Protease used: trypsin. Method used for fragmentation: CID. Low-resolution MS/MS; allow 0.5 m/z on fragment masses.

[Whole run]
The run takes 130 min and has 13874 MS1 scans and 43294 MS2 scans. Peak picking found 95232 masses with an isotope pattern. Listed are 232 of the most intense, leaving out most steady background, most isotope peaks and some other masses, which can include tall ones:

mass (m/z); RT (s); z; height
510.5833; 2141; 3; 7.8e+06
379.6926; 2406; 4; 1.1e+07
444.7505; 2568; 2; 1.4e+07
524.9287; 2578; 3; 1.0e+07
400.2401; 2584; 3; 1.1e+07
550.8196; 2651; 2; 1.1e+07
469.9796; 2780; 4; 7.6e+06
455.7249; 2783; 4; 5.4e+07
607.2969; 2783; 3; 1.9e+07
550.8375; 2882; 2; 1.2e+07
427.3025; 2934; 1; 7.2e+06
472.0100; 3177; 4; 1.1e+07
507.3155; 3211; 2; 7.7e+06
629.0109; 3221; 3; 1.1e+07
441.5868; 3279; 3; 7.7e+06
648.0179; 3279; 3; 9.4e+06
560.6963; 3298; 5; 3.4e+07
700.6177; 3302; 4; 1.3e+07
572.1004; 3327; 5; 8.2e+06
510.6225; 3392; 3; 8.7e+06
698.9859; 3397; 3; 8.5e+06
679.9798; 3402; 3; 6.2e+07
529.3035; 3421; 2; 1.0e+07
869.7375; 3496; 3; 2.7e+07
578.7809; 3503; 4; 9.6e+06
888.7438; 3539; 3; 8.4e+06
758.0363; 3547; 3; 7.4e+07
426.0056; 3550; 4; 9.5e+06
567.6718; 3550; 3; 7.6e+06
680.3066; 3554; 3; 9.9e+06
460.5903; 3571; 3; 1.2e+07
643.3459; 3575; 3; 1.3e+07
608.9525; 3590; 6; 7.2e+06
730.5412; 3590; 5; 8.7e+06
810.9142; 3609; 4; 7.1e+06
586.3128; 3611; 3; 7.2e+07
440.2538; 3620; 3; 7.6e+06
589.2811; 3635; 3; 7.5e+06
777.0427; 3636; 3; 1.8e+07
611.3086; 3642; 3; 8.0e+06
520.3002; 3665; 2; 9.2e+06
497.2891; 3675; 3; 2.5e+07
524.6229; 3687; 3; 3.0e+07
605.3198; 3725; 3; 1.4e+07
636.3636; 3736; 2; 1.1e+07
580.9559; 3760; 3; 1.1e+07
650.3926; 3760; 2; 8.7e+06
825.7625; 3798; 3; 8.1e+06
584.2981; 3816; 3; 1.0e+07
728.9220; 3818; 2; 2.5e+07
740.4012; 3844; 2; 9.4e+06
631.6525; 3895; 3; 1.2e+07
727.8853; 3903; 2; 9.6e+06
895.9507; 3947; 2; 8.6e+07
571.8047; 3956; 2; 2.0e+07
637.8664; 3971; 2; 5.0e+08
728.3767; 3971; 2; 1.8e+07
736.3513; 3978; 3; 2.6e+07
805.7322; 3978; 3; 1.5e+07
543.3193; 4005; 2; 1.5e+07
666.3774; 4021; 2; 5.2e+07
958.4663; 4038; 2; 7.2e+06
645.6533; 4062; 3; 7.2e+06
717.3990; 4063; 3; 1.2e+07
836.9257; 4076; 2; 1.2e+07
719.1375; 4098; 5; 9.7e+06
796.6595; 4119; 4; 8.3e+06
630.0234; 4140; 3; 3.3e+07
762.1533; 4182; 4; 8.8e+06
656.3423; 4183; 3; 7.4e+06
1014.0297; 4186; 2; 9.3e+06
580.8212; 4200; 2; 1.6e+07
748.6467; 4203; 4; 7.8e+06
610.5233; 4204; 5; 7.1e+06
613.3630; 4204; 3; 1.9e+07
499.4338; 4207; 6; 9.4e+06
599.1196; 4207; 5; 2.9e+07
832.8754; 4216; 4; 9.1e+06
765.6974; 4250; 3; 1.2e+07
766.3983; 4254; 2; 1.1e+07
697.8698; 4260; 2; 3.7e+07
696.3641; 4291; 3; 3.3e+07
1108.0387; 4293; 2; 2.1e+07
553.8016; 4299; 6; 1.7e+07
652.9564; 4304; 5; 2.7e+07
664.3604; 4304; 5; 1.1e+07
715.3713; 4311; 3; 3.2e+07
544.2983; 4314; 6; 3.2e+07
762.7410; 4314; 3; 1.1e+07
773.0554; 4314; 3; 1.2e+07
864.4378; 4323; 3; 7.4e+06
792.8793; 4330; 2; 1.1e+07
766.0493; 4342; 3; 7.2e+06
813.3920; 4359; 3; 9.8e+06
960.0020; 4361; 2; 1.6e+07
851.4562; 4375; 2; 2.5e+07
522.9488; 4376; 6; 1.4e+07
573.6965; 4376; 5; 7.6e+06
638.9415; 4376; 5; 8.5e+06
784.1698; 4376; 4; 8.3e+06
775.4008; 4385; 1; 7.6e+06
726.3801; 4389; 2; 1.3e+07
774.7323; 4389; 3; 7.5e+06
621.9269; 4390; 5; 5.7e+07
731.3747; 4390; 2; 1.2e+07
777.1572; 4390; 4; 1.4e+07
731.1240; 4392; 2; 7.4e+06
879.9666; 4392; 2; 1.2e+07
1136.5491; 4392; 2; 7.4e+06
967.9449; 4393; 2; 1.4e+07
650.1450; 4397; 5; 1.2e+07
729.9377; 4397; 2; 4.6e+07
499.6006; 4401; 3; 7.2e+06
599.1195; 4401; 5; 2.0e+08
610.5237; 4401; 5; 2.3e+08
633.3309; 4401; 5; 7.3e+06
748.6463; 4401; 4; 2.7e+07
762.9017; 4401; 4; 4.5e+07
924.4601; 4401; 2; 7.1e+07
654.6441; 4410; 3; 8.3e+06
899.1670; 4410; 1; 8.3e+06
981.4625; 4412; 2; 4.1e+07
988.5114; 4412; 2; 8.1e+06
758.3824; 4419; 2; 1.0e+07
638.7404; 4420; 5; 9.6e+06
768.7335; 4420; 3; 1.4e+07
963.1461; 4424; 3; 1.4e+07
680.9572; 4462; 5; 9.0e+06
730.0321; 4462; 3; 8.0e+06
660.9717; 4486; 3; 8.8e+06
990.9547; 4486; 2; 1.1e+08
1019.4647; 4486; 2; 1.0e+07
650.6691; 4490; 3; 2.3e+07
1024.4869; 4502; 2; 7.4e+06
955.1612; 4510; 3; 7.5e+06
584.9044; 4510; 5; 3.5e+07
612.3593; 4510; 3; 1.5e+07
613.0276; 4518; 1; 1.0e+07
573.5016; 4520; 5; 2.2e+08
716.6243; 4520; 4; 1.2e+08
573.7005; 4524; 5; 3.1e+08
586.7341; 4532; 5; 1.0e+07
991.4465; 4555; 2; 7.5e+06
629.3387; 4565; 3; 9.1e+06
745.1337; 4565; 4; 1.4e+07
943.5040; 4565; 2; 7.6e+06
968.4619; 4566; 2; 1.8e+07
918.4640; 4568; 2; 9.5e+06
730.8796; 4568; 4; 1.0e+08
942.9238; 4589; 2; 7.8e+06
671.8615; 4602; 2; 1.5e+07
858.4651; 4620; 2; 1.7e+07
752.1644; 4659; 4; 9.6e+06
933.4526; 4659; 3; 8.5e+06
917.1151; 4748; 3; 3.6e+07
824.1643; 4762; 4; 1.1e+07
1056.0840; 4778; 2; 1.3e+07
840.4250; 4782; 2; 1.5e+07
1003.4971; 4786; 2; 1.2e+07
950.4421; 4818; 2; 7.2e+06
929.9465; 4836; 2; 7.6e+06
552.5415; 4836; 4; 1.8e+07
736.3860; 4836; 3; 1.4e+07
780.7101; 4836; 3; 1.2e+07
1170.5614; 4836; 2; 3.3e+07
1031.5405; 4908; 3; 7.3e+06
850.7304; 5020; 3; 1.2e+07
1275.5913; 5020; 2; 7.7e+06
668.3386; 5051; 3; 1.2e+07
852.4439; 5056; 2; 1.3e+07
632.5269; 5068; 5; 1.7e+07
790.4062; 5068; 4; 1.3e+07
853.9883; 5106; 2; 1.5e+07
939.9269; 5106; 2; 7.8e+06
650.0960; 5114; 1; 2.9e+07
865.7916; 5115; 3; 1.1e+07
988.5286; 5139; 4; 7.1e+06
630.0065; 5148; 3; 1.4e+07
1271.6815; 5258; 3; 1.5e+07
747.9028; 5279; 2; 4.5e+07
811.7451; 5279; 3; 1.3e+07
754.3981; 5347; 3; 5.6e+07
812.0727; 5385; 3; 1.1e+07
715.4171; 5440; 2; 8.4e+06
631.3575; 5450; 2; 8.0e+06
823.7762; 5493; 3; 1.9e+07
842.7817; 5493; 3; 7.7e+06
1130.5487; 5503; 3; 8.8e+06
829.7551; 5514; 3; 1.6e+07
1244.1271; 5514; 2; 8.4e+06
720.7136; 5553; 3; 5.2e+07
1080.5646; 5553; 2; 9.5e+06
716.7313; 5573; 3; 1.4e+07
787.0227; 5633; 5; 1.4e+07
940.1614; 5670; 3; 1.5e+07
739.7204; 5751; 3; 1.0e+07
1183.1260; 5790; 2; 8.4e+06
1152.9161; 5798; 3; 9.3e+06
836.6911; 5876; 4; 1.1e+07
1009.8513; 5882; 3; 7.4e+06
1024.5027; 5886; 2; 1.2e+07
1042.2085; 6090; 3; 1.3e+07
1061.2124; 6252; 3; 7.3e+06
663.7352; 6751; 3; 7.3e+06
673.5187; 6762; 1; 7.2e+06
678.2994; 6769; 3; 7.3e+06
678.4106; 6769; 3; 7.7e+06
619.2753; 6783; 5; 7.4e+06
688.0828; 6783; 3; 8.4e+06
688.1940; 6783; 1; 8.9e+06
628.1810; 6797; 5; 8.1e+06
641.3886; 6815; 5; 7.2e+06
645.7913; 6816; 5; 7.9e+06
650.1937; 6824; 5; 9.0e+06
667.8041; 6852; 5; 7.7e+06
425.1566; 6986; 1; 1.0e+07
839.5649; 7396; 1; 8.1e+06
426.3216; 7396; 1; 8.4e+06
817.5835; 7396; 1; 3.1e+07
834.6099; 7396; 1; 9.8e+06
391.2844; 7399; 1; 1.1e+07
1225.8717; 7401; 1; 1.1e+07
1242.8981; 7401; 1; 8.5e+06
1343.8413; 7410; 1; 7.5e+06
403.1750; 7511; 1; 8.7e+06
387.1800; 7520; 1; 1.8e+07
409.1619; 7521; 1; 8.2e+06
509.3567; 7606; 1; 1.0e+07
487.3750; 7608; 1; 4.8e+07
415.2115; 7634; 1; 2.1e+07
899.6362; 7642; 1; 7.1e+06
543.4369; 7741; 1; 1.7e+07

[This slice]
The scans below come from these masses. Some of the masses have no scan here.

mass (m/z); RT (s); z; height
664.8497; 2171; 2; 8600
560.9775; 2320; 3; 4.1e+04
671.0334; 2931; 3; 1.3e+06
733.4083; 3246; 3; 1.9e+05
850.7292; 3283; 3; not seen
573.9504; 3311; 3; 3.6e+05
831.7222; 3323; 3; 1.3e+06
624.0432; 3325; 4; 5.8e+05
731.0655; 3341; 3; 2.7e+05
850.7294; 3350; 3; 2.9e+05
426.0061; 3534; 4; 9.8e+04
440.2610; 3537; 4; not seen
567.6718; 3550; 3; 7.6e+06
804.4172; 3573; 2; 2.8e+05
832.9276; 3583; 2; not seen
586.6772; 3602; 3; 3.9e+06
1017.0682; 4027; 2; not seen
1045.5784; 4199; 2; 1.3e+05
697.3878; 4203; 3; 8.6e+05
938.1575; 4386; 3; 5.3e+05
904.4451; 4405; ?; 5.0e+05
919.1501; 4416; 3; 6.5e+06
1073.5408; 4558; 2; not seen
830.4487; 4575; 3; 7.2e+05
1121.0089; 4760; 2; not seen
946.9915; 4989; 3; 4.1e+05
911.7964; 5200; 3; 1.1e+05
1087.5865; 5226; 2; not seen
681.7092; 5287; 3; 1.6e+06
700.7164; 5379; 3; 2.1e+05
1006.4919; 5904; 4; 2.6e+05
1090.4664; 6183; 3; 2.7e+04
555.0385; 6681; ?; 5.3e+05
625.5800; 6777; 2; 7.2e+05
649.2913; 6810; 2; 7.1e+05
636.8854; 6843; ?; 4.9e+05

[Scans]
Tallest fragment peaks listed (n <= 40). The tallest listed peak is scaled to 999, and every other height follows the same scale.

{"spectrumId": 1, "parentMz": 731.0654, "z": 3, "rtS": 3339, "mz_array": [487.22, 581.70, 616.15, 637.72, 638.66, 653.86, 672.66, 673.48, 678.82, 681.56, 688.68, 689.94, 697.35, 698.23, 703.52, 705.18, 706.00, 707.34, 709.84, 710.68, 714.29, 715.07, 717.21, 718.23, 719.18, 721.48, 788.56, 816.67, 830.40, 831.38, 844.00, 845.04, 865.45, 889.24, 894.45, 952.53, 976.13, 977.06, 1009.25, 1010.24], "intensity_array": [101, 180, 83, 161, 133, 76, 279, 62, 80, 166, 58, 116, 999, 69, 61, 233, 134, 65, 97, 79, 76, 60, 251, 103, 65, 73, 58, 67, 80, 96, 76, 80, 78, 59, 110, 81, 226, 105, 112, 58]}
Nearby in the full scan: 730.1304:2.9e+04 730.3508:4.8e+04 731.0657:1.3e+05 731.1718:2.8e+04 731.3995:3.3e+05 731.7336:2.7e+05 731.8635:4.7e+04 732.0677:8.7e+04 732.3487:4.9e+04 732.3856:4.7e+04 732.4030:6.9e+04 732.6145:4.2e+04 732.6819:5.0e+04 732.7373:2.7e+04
Leading candidate: [Carbamidomethyl]-ILEAHQNVAQLSLTEAQLR - weak, 55% / ILEAH[Carbamidomethyl]QNVAQLSLTEAQLR - very weak, 10%
The doubt is over which residue is modified.
Ion assignments, assuming the first: {"y6": 717.21, "b10^2": 581.70, "b12^2": 681.56, "b11^2": 637.72, "b18^2": 1009.25, "y6 13C": 718.23, "y4": 487.22, "y5": 616.15, "b17^2": 952.53, "y7": 830.40, "b14^2": 788.56}

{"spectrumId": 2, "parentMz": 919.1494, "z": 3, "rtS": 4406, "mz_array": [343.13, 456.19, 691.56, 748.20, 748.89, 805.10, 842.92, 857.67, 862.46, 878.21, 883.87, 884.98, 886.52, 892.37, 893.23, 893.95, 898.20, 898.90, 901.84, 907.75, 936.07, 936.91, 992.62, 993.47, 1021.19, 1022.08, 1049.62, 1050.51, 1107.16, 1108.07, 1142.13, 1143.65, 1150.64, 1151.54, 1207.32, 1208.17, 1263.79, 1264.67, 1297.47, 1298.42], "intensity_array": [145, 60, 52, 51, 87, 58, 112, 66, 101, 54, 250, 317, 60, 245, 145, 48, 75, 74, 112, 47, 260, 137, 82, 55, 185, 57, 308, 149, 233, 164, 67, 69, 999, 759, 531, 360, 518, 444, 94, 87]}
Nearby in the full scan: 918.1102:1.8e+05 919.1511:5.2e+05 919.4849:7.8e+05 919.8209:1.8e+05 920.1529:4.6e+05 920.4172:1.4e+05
Leading candidate: TQLISDGGIFDQVVSTGGGGHVQLLTR - strong, 90%
Ion assignments: {"y23^2": 1150.64, "y24^2": 1207.32, "y25^2": 1263.79, "y21^2": 1049.62, "y18^2": 936.07, "y22^2": 1107.16, "y20^2": 1021.19, "b3": 343.13, "y25^3": 842.92, "y17^2": 862.46, "y19^2": 992.62, "b4": 456.19, "y14^2": 691.56}

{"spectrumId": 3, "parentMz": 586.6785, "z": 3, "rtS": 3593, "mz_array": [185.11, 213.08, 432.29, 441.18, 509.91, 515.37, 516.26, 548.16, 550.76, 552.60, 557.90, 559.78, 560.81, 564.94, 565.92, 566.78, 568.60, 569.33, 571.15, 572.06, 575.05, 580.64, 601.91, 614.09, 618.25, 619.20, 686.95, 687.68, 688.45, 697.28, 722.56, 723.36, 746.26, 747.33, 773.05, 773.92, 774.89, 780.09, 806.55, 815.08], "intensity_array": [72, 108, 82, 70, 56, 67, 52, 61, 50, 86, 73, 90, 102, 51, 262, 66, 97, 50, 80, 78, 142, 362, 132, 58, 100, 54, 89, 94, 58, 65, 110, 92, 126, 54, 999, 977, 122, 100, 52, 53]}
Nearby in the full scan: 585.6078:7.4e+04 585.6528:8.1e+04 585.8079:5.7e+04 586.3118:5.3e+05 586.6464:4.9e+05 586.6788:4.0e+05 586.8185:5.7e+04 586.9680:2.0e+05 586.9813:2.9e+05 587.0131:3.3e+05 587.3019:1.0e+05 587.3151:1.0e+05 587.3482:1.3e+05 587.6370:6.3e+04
Leading candidate: [Carbamidomethyl]-GLRTIVTTLQDSIRK - very weak, 30%
Ion assignments: {"y6": 746.26, "y5": 618.25, "b6": 697.28, "y6 13C": 747.33, "y5 13C": 619.20, "b14^2": 806.55}

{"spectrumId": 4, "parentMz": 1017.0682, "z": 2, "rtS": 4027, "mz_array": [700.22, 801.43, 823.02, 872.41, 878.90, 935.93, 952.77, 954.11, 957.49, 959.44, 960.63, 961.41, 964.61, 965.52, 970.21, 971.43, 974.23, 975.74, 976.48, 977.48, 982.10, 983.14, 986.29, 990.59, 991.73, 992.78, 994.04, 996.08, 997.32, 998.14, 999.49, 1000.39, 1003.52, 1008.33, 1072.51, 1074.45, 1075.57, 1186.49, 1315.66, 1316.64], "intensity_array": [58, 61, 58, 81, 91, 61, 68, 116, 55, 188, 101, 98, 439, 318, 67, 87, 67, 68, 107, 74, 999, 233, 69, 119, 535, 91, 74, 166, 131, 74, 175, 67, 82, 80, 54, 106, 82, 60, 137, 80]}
Leading candidate: YLLAEKENLSATLQQLAK - very strong, 99%
Ion assignments: {"y9": 959.44, "y12": 1315.66, "b9": 1074.45, "y9 13C": 960.63, "b8": 961.41, "y16^2": 878.90, "b9 13C": 1075.57, "y8": 872.41, "y12 13C": 1316.64, "y7": 801.43, "y11": 1186.49, "y10": 1072.51}

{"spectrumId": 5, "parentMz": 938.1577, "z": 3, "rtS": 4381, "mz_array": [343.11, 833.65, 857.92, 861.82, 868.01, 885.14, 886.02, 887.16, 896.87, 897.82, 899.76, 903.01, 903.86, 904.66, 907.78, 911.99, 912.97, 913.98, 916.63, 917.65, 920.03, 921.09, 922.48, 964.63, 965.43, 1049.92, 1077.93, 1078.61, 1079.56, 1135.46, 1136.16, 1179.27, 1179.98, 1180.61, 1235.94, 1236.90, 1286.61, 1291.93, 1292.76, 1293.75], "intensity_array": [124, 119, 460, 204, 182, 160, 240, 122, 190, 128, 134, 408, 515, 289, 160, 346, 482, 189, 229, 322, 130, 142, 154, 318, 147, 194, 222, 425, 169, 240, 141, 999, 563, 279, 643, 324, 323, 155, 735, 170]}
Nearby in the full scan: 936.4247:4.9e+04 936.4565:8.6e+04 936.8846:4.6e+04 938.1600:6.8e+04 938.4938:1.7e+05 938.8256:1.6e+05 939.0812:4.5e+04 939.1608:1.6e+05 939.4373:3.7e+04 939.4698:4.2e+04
Leading candidate: TQLISDGGIFDQVVSTGGGGH[Carbamidomethyl]VQLLTR - very weak, 30%
Ion assignments: {"y23^2": 1179.27, "y24^2": 1235.94, "y18^2": 964.63, "y22^2": 1135.46, "y21^2": 1077.93, "y25^3": 861.82, "y20^2": 1049.92, "b3": 343.11, "y16^2": 833.65}

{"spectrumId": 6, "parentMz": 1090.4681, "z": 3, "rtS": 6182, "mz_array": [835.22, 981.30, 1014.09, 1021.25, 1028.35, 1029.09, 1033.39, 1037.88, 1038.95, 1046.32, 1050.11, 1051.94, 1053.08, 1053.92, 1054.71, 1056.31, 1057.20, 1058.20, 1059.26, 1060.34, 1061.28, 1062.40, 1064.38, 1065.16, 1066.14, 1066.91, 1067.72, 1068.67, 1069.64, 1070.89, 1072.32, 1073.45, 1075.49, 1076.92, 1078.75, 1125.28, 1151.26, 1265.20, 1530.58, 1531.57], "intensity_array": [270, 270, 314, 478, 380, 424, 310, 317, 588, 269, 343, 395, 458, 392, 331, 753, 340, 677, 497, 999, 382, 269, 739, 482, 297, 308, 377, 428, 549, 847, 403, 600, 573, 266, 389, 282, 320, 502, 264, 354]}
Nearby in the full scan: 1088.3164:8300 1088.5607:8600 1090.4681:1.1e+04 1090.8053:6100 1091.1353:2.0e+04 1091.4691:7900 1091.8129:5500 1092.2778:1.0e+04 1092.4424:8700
Leading candidate: AVNSLGEATC[Carbamidomethyl]TAELIVETMEEGEGEEGGEEE - weak, 60%
Ion assignments: {"y10": 1021.25, "b21^2": 1125.28, "y8": 835.22, "b15": 1530.58}

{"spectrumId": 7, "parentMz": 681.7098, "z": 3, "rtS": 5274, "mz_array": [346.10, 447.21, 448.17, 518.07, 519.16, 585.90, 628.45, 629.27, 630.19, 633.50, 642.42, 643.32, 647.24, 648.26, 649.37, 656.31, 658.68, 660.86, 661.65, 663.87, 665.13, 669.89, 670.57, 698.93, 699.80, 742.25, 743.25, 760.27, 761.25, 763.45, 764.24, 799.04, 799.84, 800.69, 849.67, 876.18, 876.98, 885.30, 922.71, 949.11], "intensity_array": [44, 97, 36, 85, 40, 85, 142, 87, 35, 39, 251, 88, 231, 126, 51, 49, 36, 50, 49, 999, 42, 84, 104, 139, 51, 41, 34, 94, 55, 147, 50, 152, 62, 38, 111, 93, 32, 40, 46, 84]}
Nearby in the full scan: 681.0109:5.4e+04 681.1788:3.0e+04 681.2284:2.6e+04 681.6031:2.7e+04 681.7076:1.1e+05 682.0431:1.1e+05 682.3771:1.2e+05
Leading candidate: LSEVANLWKELLEATAQK - very strong, 99%
Ion assignments: {"b11^2": 642.42, "y6": 647.24, "b14^2 or y14-H2O^2": 799.04, "b13^2 or y13-H2O^2": 763.45, "b12^2": 698.93, "y6 13C": 648.26, "b15^2": 849.67, "y4": 447.21, "y7": 760.27, "y5": 518.07, "b10^2": 585.90, "b17^2": 949.11, "y7 13C": 761.25, "y3": 346.10, "y7-H2O": 742.25, "y5 13C": 519.16, "y4 13C": 448.17, "y11^2": 658.68}

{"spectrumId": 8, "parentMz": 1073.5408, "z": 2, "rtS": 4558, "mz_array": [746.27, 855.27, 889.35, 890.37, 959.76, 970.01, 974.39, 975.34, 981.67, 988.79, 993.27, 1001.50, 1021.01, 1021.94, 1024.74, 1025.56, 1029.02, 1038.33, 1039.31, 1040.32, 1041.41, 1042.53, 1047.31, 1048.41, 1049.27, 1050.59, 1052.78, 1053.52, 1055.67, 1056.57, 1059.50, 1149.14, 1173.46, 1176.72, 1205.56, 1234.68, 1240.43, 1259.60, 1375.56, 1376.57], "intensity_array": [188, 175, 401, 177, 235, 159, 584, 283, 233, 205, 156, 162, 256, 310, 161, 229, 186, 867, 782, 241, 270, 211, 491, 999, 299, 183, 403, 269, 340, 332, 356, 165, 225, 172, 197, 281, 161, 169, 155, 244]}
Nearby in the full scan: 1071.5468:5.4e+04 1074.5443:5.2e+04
Leading candidate: VFNHC[Carbamidomethyl]LTGSGVIDWLVSNK - weak, 60%
Ion assignments: {"y8": 974.39, "y8 13C": 975.34, "y6": 746.27, "b7-NH3": 855.27, "y13": 1375.56}

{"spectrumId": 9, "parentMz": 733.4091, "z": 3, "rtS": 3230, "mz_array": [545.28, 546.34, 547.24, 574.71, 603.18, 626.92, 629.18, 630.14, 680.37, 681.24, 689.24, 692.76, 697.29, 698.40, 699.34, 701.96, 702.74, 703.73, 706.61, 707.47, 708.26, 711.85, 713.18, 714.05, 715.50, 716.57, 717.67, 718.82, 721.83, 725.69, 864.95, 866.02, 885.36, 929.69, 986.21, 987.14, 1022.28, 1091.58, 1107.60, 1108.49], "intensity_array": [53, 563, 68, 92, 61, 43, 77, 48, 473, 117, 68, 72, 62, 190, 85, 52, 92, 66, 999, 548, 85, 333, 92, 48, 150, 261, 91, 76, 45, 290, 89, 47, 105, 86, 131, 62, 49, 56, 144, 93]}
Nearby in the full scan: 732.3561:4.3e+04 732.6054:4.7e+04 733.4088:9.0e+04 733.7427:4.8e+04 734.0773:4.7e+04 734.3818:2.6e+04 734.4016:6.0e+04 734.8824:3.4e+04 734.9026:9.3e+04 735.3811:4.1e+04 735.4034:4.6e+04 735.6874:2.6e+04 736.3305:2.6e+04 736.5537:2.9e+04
Leading candidate: [Carbamidomethyl]-VALEGLRPTIPPGISPHVC[Carbamidomethyl]K - very weak, 30%
Ion assignments: {"y10^2": 546.34, "b13^2": 680.37, "b10": 1107.60, "y18^2": 986.21, "b10 13C": 1108.49, "y16^2": 864.95, "y17^2": 929.69, "y10": 1091.58, "y13^2": 701.96}

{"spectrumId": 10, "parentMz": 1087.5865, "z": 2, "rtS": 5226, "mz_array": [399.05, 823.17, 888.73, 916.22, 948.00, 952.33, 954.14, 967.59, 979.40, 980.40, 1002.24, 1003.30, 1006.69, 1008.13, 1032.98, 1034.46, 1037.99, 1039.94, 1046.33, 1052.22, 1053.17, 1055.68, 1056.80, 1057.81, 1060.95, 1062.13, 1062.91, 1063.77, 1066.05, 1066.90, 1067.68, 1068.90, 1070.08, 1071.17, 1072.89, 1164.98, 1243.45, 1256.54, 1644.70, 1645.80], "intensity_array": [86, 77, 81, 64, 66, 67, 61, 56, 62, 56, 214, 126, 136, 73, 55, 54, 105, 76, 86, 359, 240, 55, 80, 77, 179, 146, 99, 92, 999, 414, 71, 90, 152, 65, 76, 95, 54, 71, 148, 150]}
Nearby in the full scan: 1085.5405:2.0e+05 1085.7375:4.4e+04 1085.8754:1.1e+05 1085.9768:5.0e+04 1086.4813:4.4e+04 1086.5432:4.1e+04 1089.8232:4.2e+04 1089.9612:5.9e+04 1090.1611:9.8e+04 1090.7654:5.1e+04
Leading candidate: unassigned

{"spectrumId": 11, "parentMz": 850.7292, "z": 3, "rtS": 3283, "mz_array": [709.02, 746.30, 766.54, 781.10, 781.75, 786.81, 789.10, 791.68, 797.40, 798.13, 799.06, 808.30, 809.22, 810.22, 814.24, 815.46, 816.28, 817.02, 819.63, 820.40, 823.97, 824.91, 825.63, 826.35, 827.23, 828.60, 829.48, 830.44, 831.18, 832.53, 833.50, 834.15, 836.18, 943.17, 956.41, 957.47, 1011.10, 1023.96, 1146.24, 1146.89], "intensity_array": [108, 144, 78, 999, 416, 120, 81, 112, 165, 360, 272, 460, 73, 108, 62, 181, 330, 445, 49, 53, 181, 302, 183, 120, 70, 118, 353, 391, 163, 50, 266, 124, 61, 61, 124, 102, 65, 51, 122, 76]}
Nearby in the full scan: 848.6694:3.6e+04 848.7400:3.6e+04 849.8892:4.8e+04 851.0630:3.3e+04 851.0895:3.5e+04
Leading candidate: no reliable match

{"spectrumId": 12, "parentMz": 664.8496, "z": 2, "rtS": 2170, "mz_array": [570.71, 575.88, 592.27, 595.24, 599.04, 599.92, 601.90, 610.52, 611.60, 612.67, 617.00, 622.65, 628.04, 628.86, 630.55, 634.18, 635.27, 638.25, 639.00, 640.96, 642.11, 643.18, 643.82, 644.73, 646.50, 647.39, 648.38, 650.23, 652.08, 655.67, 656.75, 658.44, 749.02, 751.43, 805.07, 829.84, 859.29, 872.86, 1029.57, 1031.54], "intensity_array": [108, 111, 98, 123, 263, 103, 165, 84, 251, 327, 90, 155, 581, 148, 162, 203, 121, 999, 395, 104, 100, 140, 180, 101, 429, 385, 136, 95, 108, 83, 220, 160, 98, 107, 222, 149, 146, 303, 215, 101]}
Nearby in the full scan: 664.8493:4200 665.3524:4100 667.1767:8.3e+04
Leading candidate: unidentified

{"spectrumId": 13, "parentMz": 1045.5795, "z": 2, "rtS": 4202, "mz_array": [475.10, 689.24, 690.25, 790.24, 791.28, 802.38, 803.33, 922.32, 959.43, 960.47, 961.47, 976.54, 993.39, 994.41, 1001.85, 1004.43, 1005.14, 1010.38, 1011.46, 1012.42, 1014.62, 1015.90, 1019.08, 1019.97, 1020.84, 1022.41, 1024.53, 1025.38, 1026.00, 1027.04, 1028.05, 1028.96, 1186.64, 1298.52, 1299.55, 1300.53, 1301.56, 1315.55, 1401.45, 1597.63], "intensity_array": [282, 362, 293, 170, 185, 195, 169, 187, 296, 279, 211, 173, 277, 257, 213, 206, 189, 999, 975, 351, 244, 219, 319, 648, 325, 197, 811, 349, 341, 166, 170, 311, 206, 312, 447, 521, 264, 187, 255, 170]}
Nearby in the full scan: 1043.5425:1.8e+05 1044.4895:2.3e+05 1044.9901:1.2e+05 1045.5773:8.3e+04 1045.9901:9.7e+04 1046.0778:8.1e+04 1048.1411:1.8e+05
Leading candidate: [Carbamidomethyl]-YLLAEKENLSATLQQLAK - very weak, 30%
Ion assignments: {"y9": 959.43, "y11": 1186.64, "y12": 1315.55}

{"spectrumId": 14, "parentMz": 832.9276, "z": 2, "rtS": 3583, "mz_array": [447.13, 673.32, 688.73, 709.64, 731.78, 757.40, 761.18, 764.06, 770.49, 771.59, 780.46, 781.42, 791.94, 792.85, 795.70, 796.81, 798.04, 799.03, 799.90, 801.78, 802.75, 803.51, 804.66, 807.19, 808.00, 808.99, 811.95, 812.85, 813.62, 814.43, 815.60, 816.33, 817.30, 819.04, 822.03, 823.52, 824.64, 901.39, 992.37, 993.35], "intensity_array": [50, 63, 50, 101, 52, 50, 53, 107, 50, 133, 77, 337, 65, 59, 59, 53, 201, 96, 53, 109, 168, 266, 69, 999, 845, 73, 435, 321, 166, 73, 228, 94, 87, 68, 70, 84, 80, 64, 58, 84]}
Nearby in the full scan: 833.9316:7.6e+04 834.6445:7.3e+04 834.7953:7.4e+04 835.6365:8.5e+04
Leading candidate: unknown

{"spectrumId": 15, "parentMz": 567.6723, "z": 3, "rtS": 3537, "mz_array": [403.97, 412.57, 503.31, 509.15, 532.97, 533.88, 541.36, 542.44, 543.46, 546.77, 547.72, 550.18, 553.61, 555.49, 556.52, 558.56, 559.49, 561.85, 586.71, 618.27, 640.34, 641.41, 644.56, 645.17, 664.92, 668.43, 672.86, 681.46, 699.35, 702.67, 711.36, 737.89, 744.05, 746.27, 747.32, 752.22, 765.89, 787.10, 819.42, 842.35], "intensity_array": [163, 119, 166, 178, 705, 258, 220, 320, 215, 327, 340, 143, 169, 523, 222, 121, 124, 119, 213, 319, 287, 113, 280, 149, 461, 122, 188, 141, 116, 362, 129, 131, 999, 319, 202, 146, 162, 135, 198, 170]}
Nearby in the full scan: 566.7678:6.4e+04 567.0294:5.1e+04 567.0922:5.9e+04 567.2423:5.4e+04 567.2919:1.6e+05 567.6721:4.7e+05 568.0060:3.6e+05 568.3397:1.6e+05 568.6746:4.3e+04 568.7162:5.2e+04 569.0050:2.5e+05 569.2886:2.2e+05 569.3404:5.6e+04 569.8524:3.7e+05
Leading candidate: GLRTIVTTLQDSIRK - very strong, 99%
Ion assignments: {"b10^2": 542.44, "y6": 746.27, "y5": 618.27, "b6": 640.34, "b5": 541.36, "y6 13C": 747.32, "b8": 842.35, "y4": 503.31, "y13^2": 765.89, "precursor-H2O^3": 561.85, "b6 13C": 641.41}

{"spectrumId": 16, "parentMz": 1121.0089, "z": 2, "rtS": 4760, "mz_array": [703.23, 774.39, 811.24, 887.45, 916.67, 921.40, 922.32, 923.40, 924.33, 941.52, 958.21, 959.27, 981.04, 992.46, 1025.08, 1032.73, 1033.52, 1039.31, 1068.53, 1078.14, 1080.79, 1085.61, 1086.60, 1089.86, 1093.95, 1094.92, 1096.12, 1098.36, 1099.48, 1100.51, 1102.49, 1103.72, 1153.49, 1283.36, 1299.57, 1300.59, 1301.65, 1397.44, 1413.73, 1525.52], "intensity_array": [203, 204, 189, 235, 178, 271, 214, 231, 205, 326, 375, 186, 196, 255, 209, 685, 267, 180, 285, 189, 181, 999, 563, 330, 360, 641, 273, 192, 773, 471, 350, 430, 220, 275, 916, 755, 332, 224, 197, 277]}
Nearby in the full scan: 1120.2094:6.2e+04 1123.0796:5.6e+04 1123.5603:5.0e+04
Leading candidate: [Carbamidomethyl]-IC[Carbamidomethyl]ALDDNVC[Carbamidomethyl]MAFAGLTADAR - very weak, 35%
Ion assignments: {"b8": 958.21, "y12": 1283.36, "y9": 921.40, "y10": 992.46, "y8": 774.39, "y7": 703.23, "b8 13C": 959.27}

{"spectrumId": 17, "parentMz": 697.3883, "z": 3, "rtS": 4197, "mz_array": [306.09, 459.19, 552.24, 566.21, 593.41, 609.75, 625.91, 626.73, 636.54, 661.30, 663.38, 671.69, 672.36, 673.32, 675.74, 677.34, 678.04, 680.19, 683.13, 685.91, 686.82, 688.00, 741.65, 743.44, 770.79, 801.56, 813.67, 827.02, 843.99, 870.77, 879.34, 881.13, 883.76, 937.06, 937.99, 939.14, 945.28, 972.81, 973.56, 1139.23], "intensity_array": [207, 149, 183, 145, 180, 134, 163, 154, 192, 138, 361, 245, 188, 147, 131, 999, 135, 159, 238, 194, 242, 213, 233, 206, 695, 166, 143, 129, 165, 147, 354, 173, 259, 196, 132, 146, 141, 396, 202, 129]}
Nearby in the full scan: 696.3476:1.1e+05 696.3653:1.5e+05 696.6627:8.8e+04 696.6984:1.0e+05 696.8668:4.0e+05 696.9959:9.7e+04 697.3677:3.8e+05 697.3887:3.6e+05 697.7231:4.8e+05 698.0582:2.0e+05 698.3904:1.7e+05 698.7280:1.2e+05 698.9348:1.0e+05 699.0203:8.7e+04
Leading candidate: [Carbamidomethyl]-YLLAEKENLSATLQQLAK - very weak, 35%
Ion assignments: {"b17^2": 972.81, "y16^2": 879.34, "b12-H2O^2": 686.82, "a2": 306.09, "b13-H2O^2": 743.44, "b16^2": 937.06, "b11-H2O^2": 636.54, "y7": 801.56, "y4": 459.19, "b9^2": 566.21, "b10^2": 609.75}

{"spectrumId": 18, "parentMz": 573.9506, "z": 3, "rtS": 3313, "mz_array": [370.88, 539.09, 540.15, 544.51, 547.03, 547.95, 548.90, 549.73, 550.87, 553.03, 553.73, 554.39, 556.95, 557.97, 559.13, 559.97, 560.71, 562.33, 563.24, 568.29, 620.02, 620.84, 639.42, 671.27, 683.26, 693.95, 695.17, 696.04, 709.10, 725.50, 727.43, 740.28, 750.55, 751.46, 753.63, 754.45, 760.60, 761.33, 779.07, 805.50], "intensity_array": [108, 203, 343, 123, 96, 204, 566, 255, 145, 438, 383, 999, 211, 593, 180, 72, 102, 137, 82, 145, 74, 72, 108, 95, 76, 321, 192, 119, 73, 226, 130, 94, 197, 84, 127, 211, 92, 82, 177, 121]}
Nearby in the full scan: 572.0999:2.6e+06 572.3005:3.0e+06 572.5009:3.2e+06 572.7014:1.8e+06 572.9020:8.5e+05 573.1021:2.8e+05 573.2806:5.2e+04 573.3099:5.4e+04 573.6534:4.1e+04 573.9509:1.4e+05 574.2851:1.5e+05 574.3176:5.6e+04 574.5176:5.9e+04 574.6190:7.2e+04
Leading candidate: YGLFKEQNPYE[Carbamidomethyl]KF - very weak, 35% / YGLFKEQNPYEK[Carbamidomethyl]F - very weak, 25% / YGLFKE[Carbamidomethyl]QNPYEKF - very weak, 5%
The doubt is over which residue is modified.
Ion assignments, assuming the first: {"y10^2": 693.95, "y11^2": 750.55, "y12^2": 779.07, "precursor-H2O^3": 568.29, "y5^2": 370.88, "y5": 740.28}

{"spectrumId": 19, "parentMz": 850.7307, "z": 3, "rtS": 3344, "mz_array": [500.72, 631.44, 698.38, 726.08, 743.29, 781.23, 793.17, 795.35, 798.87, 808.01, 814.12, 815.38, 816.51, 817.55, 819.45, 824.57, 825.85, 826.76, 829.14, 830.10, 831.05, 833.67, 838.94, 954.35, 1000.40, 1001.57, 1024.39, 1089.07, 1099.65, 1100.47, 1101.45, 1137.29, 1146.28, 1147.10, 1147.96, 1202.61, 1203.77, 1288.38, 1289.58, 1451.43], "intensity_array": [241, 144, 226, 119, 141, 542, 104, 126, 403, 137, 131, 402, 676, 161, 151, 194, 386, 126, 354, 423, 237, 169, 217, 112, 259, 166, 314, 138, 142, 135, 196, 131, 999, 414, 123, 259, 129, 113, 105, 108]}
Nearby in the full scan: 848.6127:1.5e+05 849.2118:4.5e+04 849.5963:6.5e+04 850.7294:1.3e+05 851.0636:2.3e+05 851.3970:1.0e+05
Leading candidate: [Carbamidomethyl]-RVSETLQEVYSSDWDGHEDLK - very weak, 25% / RVSE[Carbamidomethyl]TLQEVYSSDWDGHEDLK - very weak, 5%
The doubt is over which residue is modified.
Ion assignments, assuming the first: {"b19^2": 1146.28, "b17^2": 1024.39, "b20^2": 1202.61, "b8": 1000.40, "b8^2 or y8^2": 500.72, "y6": 698.38, "b8 13C": 1001.57, "b9": 1099.65, "b6": 743.29, "y7-H2O": 795.35, "b18^3 or y12^2": 726.08, "y11": 1288.38, "y12": 1451.43, "y11 13C": 1289.58}

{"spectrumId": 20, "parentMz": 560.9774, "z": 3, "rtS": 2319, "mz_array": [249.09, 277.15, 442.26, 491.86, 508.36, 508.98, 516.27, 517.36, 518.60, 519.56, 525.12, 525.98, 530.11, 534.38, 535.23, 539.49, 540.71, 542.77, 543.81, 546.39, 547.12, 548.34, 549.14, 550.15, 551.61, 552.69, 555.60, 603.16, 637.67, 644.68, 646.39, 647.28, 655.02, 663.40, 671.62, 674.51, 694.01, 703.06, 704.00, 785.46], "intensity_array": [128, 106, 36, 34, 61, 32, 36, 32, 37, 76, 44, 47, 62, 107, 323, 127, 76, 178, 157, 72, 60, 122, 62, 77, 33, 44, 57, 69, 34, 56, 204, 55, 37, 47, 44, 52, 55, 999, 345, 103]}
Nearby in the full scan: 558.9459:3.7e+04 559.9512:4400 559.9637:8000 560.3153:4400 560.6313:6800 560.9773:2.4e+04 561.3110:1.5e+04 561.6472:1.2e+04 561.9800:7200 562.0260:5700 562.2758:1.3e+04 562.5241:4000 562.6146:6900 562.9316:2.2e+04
Leading candidate: YLLSAVLTGH[Carbamidomethyl]RHEK - very weak, 15% / YLLSAVLTGHRH[Carbamidomethyl]EK - very weak, 15% / YLLSAVLTGHRHE[Carbamidomethyl]K - very weak, 5%
The doubt is over which residue is modified.
Ion assignments, assuming the first: {"y12^2": 703.06, "y11^2": 646.39, "a2": 249.09, "b5": 548.34, "b2": 277.15}

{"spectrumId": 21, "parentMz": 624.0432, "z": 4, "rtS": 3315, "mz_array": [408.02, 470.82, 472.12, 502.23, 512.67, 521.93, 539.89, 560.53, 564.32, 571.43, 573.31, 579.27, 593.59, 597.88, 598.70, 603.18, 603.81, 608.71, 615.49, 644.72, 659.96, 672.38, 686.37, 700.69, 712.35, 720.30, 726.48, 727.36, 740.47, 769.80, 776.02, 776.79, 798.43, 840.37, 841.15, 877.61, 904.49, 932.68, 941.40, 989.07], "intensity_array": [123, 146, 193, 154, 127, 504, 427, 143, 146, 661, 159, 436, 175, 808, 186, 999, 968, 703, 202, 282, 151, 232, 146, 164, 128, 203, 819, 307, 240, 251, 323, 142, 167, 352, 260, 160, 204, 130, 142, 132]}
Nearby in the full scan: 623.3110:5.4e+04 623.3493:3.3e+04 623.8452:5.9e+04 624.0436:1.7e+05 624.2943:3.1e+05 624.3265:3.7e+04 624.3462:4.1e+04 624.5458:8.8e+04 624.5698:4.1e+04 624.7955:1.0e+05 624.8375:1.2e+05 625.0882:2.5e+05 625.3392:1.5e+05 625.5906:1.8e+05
Leading candidate: RVSETLQEVYSSDWDGHEDLK - strong, 90%
Ion assignments: {"b10^2": 603.18, "y12^2": 726.48, "b9^2": 521.93, "y14^2": 840.37, "y13^2": 776.02, "y11^2": 644.72, "y15^2": 904.49, "b4 or b8^2": 472.12, "b5": 573.31, "b6": 686.37, "b7^2": 408.02}

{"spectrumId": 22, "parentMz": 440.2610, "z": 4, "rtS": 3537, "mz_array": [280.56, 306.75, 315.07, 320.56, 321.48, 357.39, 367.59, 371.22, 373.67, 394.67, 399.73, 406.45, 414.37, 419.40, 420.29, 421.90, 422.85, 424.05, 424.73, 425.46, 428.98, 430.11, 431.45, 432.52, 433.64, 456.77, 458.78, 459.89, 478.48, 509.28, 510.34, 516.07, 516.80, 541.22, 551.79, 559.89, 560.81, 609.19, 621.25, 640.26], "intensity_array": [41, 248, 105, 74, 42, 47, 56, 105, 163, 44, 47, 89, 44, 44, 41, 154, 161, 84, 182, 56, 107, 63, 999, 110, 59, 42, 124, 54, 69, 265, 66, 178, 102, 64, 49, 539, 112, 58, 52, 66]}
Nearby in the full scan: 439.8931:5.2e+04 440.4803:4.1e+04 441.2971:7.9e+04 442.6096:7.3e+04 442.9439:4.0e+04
Leading candidate: GLRTIVTTLQD[Carbamidomethyl]SIRK - very weak, 35%
Ion assignments: {"y9^2": 559.89, "y8^2": 509.28, "y9^3": 373.67, "b8^2": 421.90, "y7^2": 458.78, "b7^2": 371.22, "b5": 541.22}

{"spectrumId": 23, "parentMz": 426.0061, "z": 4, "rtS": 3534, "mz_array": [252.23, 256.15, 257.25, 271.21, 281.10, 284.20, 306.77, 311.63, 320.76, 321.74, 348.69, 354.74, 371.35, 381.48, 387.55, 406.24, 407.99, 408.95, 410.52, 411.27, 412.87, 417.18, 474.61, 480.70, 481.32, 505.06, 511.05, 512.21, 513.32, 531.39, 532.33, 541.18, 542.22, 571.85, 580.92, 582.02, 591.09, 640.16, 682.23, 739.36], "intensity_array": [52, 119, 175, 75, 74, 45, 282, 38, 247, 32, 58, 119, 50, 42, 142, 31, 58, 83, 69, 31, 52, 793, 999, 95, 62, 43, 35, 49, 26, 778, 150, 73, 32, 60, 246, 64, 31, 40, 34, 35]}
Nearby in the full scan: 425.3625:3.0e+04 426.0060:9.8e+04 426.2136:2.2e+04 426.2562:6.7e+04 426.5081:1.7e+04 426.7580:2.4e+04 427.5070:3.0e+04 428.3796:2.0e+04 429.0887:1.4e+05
Leading candidate: GLRTIVTTLQDSIRK - strong, 90%
Ion assignments: {"y9^2": 531.39, "b6^2": 320.76, "y10^2": 580.92, "y10^3": 387.55, "y9^3": 354.74, "y8^2": 480.70, "b7^2": 371.35}

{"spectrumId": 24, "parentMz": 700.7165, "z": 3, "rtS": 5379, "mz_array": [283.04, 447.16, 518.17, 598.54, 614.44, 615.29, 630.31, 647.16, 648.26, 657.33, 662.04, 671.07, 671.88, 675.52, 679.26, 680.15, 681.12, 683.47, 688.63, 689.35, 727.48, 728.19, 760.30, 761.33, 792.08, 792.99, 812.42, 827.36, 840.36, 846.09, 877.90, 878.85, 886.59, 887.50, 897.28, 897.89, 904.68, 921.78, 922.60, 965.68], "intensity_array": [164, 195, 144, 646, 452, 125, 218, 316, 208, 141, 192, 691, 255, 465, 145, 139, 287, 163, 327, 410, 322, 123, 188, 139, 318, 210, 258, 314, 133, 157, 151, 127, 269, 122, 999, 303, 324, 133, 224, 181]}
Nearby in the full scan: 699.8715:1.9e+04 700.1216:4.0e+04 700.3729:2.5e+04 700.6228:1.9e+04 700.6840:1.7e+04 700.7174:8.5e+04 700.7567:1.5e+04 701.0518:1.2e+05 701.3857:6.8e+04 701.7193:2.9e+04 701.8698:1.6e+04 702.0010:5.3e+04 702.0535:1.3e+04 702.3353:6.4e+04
Compared with scan 7, this peptide measures about 57.02 Da heavier. The peaks in common include scan 7's y4, y5, y6 and y7. Shifted by that mass, divided by the ion's charge: that scan's b10^2 to 614.44, b12^2 to 727.48, b15^2 to 877.90.
Leading candidate: [Carbamidomethyl]-LSEVANLWKELLEATAQK - moderate, 80%
Ion assignments: {"b11^2 or b6": 671.07, "b10^2": 614.44, "b12^2": 727.48, "b13^2": 792.08, "y6": 647.16, "b14^2": 827.36, "y4": 447.16, "y7": 760.30, "y17^2": 965.68, "b15^2": 877.90, "y5": 518.17, "y16^2": 921.78}

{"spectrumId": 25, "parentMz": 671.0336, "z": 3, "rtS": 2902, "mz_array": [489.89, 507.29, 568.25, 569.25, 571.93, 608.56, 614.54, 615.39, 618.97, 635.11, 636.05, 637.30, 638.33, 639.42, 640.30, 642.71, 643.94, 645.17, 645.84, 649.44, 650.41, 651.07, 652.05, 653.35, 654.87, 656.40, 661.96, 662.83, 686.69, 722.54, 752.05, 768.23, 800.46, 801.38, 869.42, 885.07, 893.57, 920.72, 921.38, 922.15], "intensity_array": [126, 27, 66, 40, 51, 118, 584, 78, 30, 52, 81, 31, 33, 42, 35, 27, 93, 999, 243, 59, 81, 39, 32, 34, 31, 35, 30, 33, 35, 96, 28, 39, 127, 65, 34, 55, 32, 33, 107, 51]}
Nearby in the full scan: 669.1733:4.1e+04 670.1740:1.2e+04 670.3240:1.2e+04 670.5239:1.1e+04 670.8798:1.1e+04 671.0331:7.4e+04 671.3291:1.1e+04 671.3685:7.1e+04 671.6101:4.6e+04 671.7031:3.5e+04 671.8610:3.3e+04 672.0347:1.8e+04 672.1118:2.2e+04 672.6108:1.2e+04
Leading candidate: [Carbamidomethyl]-VAPDEHPILLTEAPLNPK - very weak, 30%
Ion assignments: {"b13^2": 722.54, "y5": 568.25, "y6": 639.42, "y12^2": 653.35, "y8": 869.42}

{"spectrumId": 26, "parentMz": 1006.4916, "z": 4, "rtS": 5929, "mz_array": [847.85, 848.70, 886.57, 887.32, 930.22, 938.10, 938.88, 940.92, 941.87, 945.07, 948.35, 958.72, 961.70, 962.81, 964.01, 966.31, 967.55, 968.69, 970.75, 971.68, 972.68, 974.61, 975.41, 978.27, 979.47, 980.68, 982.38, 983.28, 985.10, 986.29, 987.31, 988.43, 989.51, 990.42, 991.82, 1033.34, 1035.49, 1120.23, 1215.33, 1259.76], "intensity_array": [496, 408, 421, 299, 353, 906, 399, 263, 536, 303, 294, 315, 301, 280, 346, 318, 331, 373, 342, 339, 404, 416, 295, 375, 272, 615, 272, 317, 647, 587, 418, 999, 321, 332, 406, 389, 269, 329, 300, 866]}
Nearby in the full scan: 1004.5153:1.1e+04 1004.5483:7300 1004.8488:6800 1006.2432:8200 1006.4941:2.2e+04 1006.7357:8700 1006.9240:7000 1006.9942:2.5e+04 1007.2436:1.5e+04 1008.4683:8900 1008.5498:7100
Leading candidate: no confident match

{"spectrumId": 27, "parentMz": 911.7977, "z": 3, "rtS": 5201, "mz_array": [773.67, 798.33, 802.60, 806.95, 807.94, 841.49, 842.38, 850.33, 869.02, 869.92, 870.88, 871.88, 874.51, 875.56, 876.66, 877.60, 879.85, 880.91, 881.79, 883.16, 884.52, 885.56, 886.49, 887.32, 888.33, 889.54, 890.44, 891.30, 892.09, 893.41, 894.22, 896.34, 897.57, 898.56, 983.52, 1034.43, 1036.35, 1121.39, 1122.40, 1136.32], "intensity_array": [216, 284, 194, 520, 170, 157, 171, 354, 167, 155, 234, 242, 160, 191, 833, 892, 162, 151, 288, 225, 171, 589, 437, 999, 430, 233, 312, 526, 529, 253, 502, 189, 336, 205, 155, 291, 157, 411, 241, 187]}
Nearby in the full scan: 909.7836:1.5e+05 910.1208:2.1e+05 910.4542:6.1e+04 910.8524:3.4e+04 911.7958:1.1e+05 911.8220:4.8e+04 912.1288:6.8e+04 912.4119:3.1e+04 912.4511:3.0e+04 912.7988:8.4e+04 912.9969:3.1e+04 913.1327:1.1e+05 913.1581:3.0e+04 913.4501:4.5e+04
Leading candidate: NPDQRGDLLIEFDVSFPDVISAASK - strong, 90%
Ion assignments: {"y9": 887.32, "b14^2": 806.95, "y9 13C": 888.33, "y11": 1121.39, "b15^2": 850.33, "y10": 1034.43, "b8": 896.34, "b15-H2O^2 or y23^3": 841.49}

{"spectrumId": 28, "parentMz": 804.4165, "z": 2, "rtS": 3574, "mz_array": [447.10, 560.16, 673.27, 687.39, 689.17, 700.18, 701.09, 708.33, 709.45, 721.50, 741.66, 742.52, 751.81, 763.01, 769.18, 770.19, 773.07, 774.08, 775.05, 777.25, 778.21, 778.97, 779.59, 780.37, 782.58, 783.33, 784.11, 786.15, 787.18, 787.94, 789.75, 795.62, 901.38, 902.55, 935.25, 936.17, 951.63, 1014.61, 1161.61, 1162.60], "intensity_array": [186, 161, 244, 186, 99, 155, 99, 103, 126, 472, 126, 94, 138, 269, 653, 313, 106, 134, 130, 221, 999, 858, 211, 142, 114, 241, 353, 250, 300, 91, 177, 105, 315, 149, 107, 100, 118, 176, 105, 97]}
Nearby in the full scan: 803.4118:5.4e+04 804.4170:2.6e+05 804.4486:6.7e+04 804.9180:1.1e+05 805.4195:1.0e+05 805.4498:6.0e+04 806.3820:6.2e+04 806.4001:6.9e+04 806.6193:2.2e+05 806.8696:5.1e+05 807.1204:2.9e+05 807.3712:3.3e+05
Leading candidate: AYSGSQIDILIDQGK - very strong, 99%
Ion assignments: {"y14^2": 769.18, "y8": 901.38, "y6": 673.27, "y4": 447.10, "y13^2": 687.39, "y9": 1014.61, "y5": 560.16, "y8 13C": 902.55, "b9": 935.25, "b11": 1161.61, "b7-H2O": 689.17, "b11 13C": 1162.60}

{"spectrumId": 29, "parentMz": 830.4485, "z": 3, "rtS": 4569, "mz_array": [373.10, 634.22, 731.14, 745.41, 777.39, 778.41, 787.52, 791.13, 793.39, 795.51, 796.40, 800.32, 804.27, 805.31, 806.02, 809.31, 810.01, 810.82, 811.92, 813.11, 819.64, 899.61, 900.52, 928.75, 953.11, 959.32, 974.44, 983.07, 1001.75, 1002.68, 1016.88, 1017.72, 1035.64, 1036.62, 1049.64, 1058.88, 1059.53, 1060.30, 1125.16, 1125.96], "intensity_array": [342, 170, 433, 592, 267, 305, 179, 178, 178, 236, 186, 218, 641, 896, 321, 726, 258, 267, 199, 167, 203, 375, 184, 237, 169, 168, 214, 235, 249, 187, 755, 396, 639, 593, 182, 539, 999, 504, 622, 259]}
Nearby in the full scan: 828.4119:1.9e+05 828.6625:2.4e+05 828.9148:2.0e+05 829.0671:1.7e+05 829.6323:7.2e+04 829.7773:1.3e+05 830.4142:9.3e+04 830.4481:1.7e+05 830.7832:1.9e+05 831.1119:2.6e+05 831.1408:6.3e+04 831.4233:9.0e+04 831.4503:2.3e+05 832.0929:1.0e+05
Leading candidate: SIRLPETIDLGALYLSMKDPEK - weak, 60%
Ion assignments: {"b19^2": 1059.53, "y3": 373.10, "b18^2 or y18-H2O^2": 1001.75, "b17-H2O^2": 928.75, "b15-H2O^2": 819.64, "b12^2": 634.22, "y17-H2O^2": 953.11}

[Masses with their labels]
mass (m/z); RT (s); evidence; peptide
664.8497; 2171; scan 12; unassigned
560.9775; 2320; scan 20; YLLSAVLTGH[Carbamidomethyl]RHEK (only a guess)
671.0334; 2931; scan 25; [Carbamidomethyl]-VAPDEHPILLTEAPLNPK (only a guess)
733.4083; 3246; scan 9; [Carbamidomethyl]-VALEGLRPTIPPGISPHVC[Carbamidomethyl]K (only a guess)
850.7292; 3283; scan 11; unassigned
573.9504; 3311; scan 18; YGLFKEQNPYE[Carbamidomethyl]KF (only a guess)
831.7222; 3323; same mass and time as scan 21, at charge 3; RVSETLQEVYSSDWDGHEDLK
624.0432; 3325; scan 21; RVSETLQEVYSSDWDGHEDLK
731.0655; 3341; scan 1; [Carbamidomethyl]-ILEAHQNVAQLSLTEAQLR (uncertain)
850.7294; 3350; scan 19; [Carbamidomethyl]-RVSETLQEVYSSDWDGHEDLK (only a guess)
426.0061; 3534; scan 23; GLRTIVTTLQDSIRK
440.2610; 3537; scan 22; GLRTIVTTLQD[Carbamidomethyl]SIRK (only a guess)
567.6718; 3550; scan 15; GLRTIVTTLQDSIRK
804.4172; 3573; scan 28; AYSGSQIDILIDQGK
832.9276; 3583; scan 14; unassigned
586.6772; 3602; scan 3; [Carbamidomethyl]-GLRTIVTTLQDSIRK (only a guess)
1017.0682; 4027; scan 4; YLLAEKENLSATLQQLAK
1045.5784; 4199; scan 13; [Carbamidomethyl]-YLLAEKENLSATLQQLAK (only a guess)
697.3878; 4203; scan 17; [Carbamidomethyl]-YLLAEKENLSATLQQLAK (only a guess)
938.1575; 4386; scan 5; TQLISDGGIFDQVVSTGGGGH[Carbamidomethyl]VQLLTR (only a guess)
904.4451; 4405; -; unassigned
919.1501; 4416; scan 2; TQLISDGGIFDQVVSTGGGGHVQLLTR
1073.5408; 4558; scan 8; VFNHC[Carbamidomethyl]LTGSGVIDWLVSNK (uncertain)
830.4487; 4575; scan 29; SIRLPETIDLGALYLSMKDPEK (uncertain)
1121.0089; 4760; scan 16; [Carbamidomethyl]-IC[Carbamidomethyl]ALDDNVC[Carbamidomethyl]MAFAGLTADAR (only a guess)
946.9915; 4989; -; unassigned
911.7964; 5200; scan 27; NPDQRGDLLIEFDVSFPDVISAASK
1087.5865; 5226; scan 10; unassigned
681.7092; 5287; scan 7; LSEVANLWKELLEATAQK
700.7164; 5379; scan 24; [Carbamidomethyl]-LSEVANLWKELLEATAQK (uncertain)
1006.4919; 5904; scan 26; unassigned
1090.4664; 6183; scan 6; AVNSLGEATC[Carbamidomethyl]TAELIVETMEEGEGEEGGEEE (uncertain)
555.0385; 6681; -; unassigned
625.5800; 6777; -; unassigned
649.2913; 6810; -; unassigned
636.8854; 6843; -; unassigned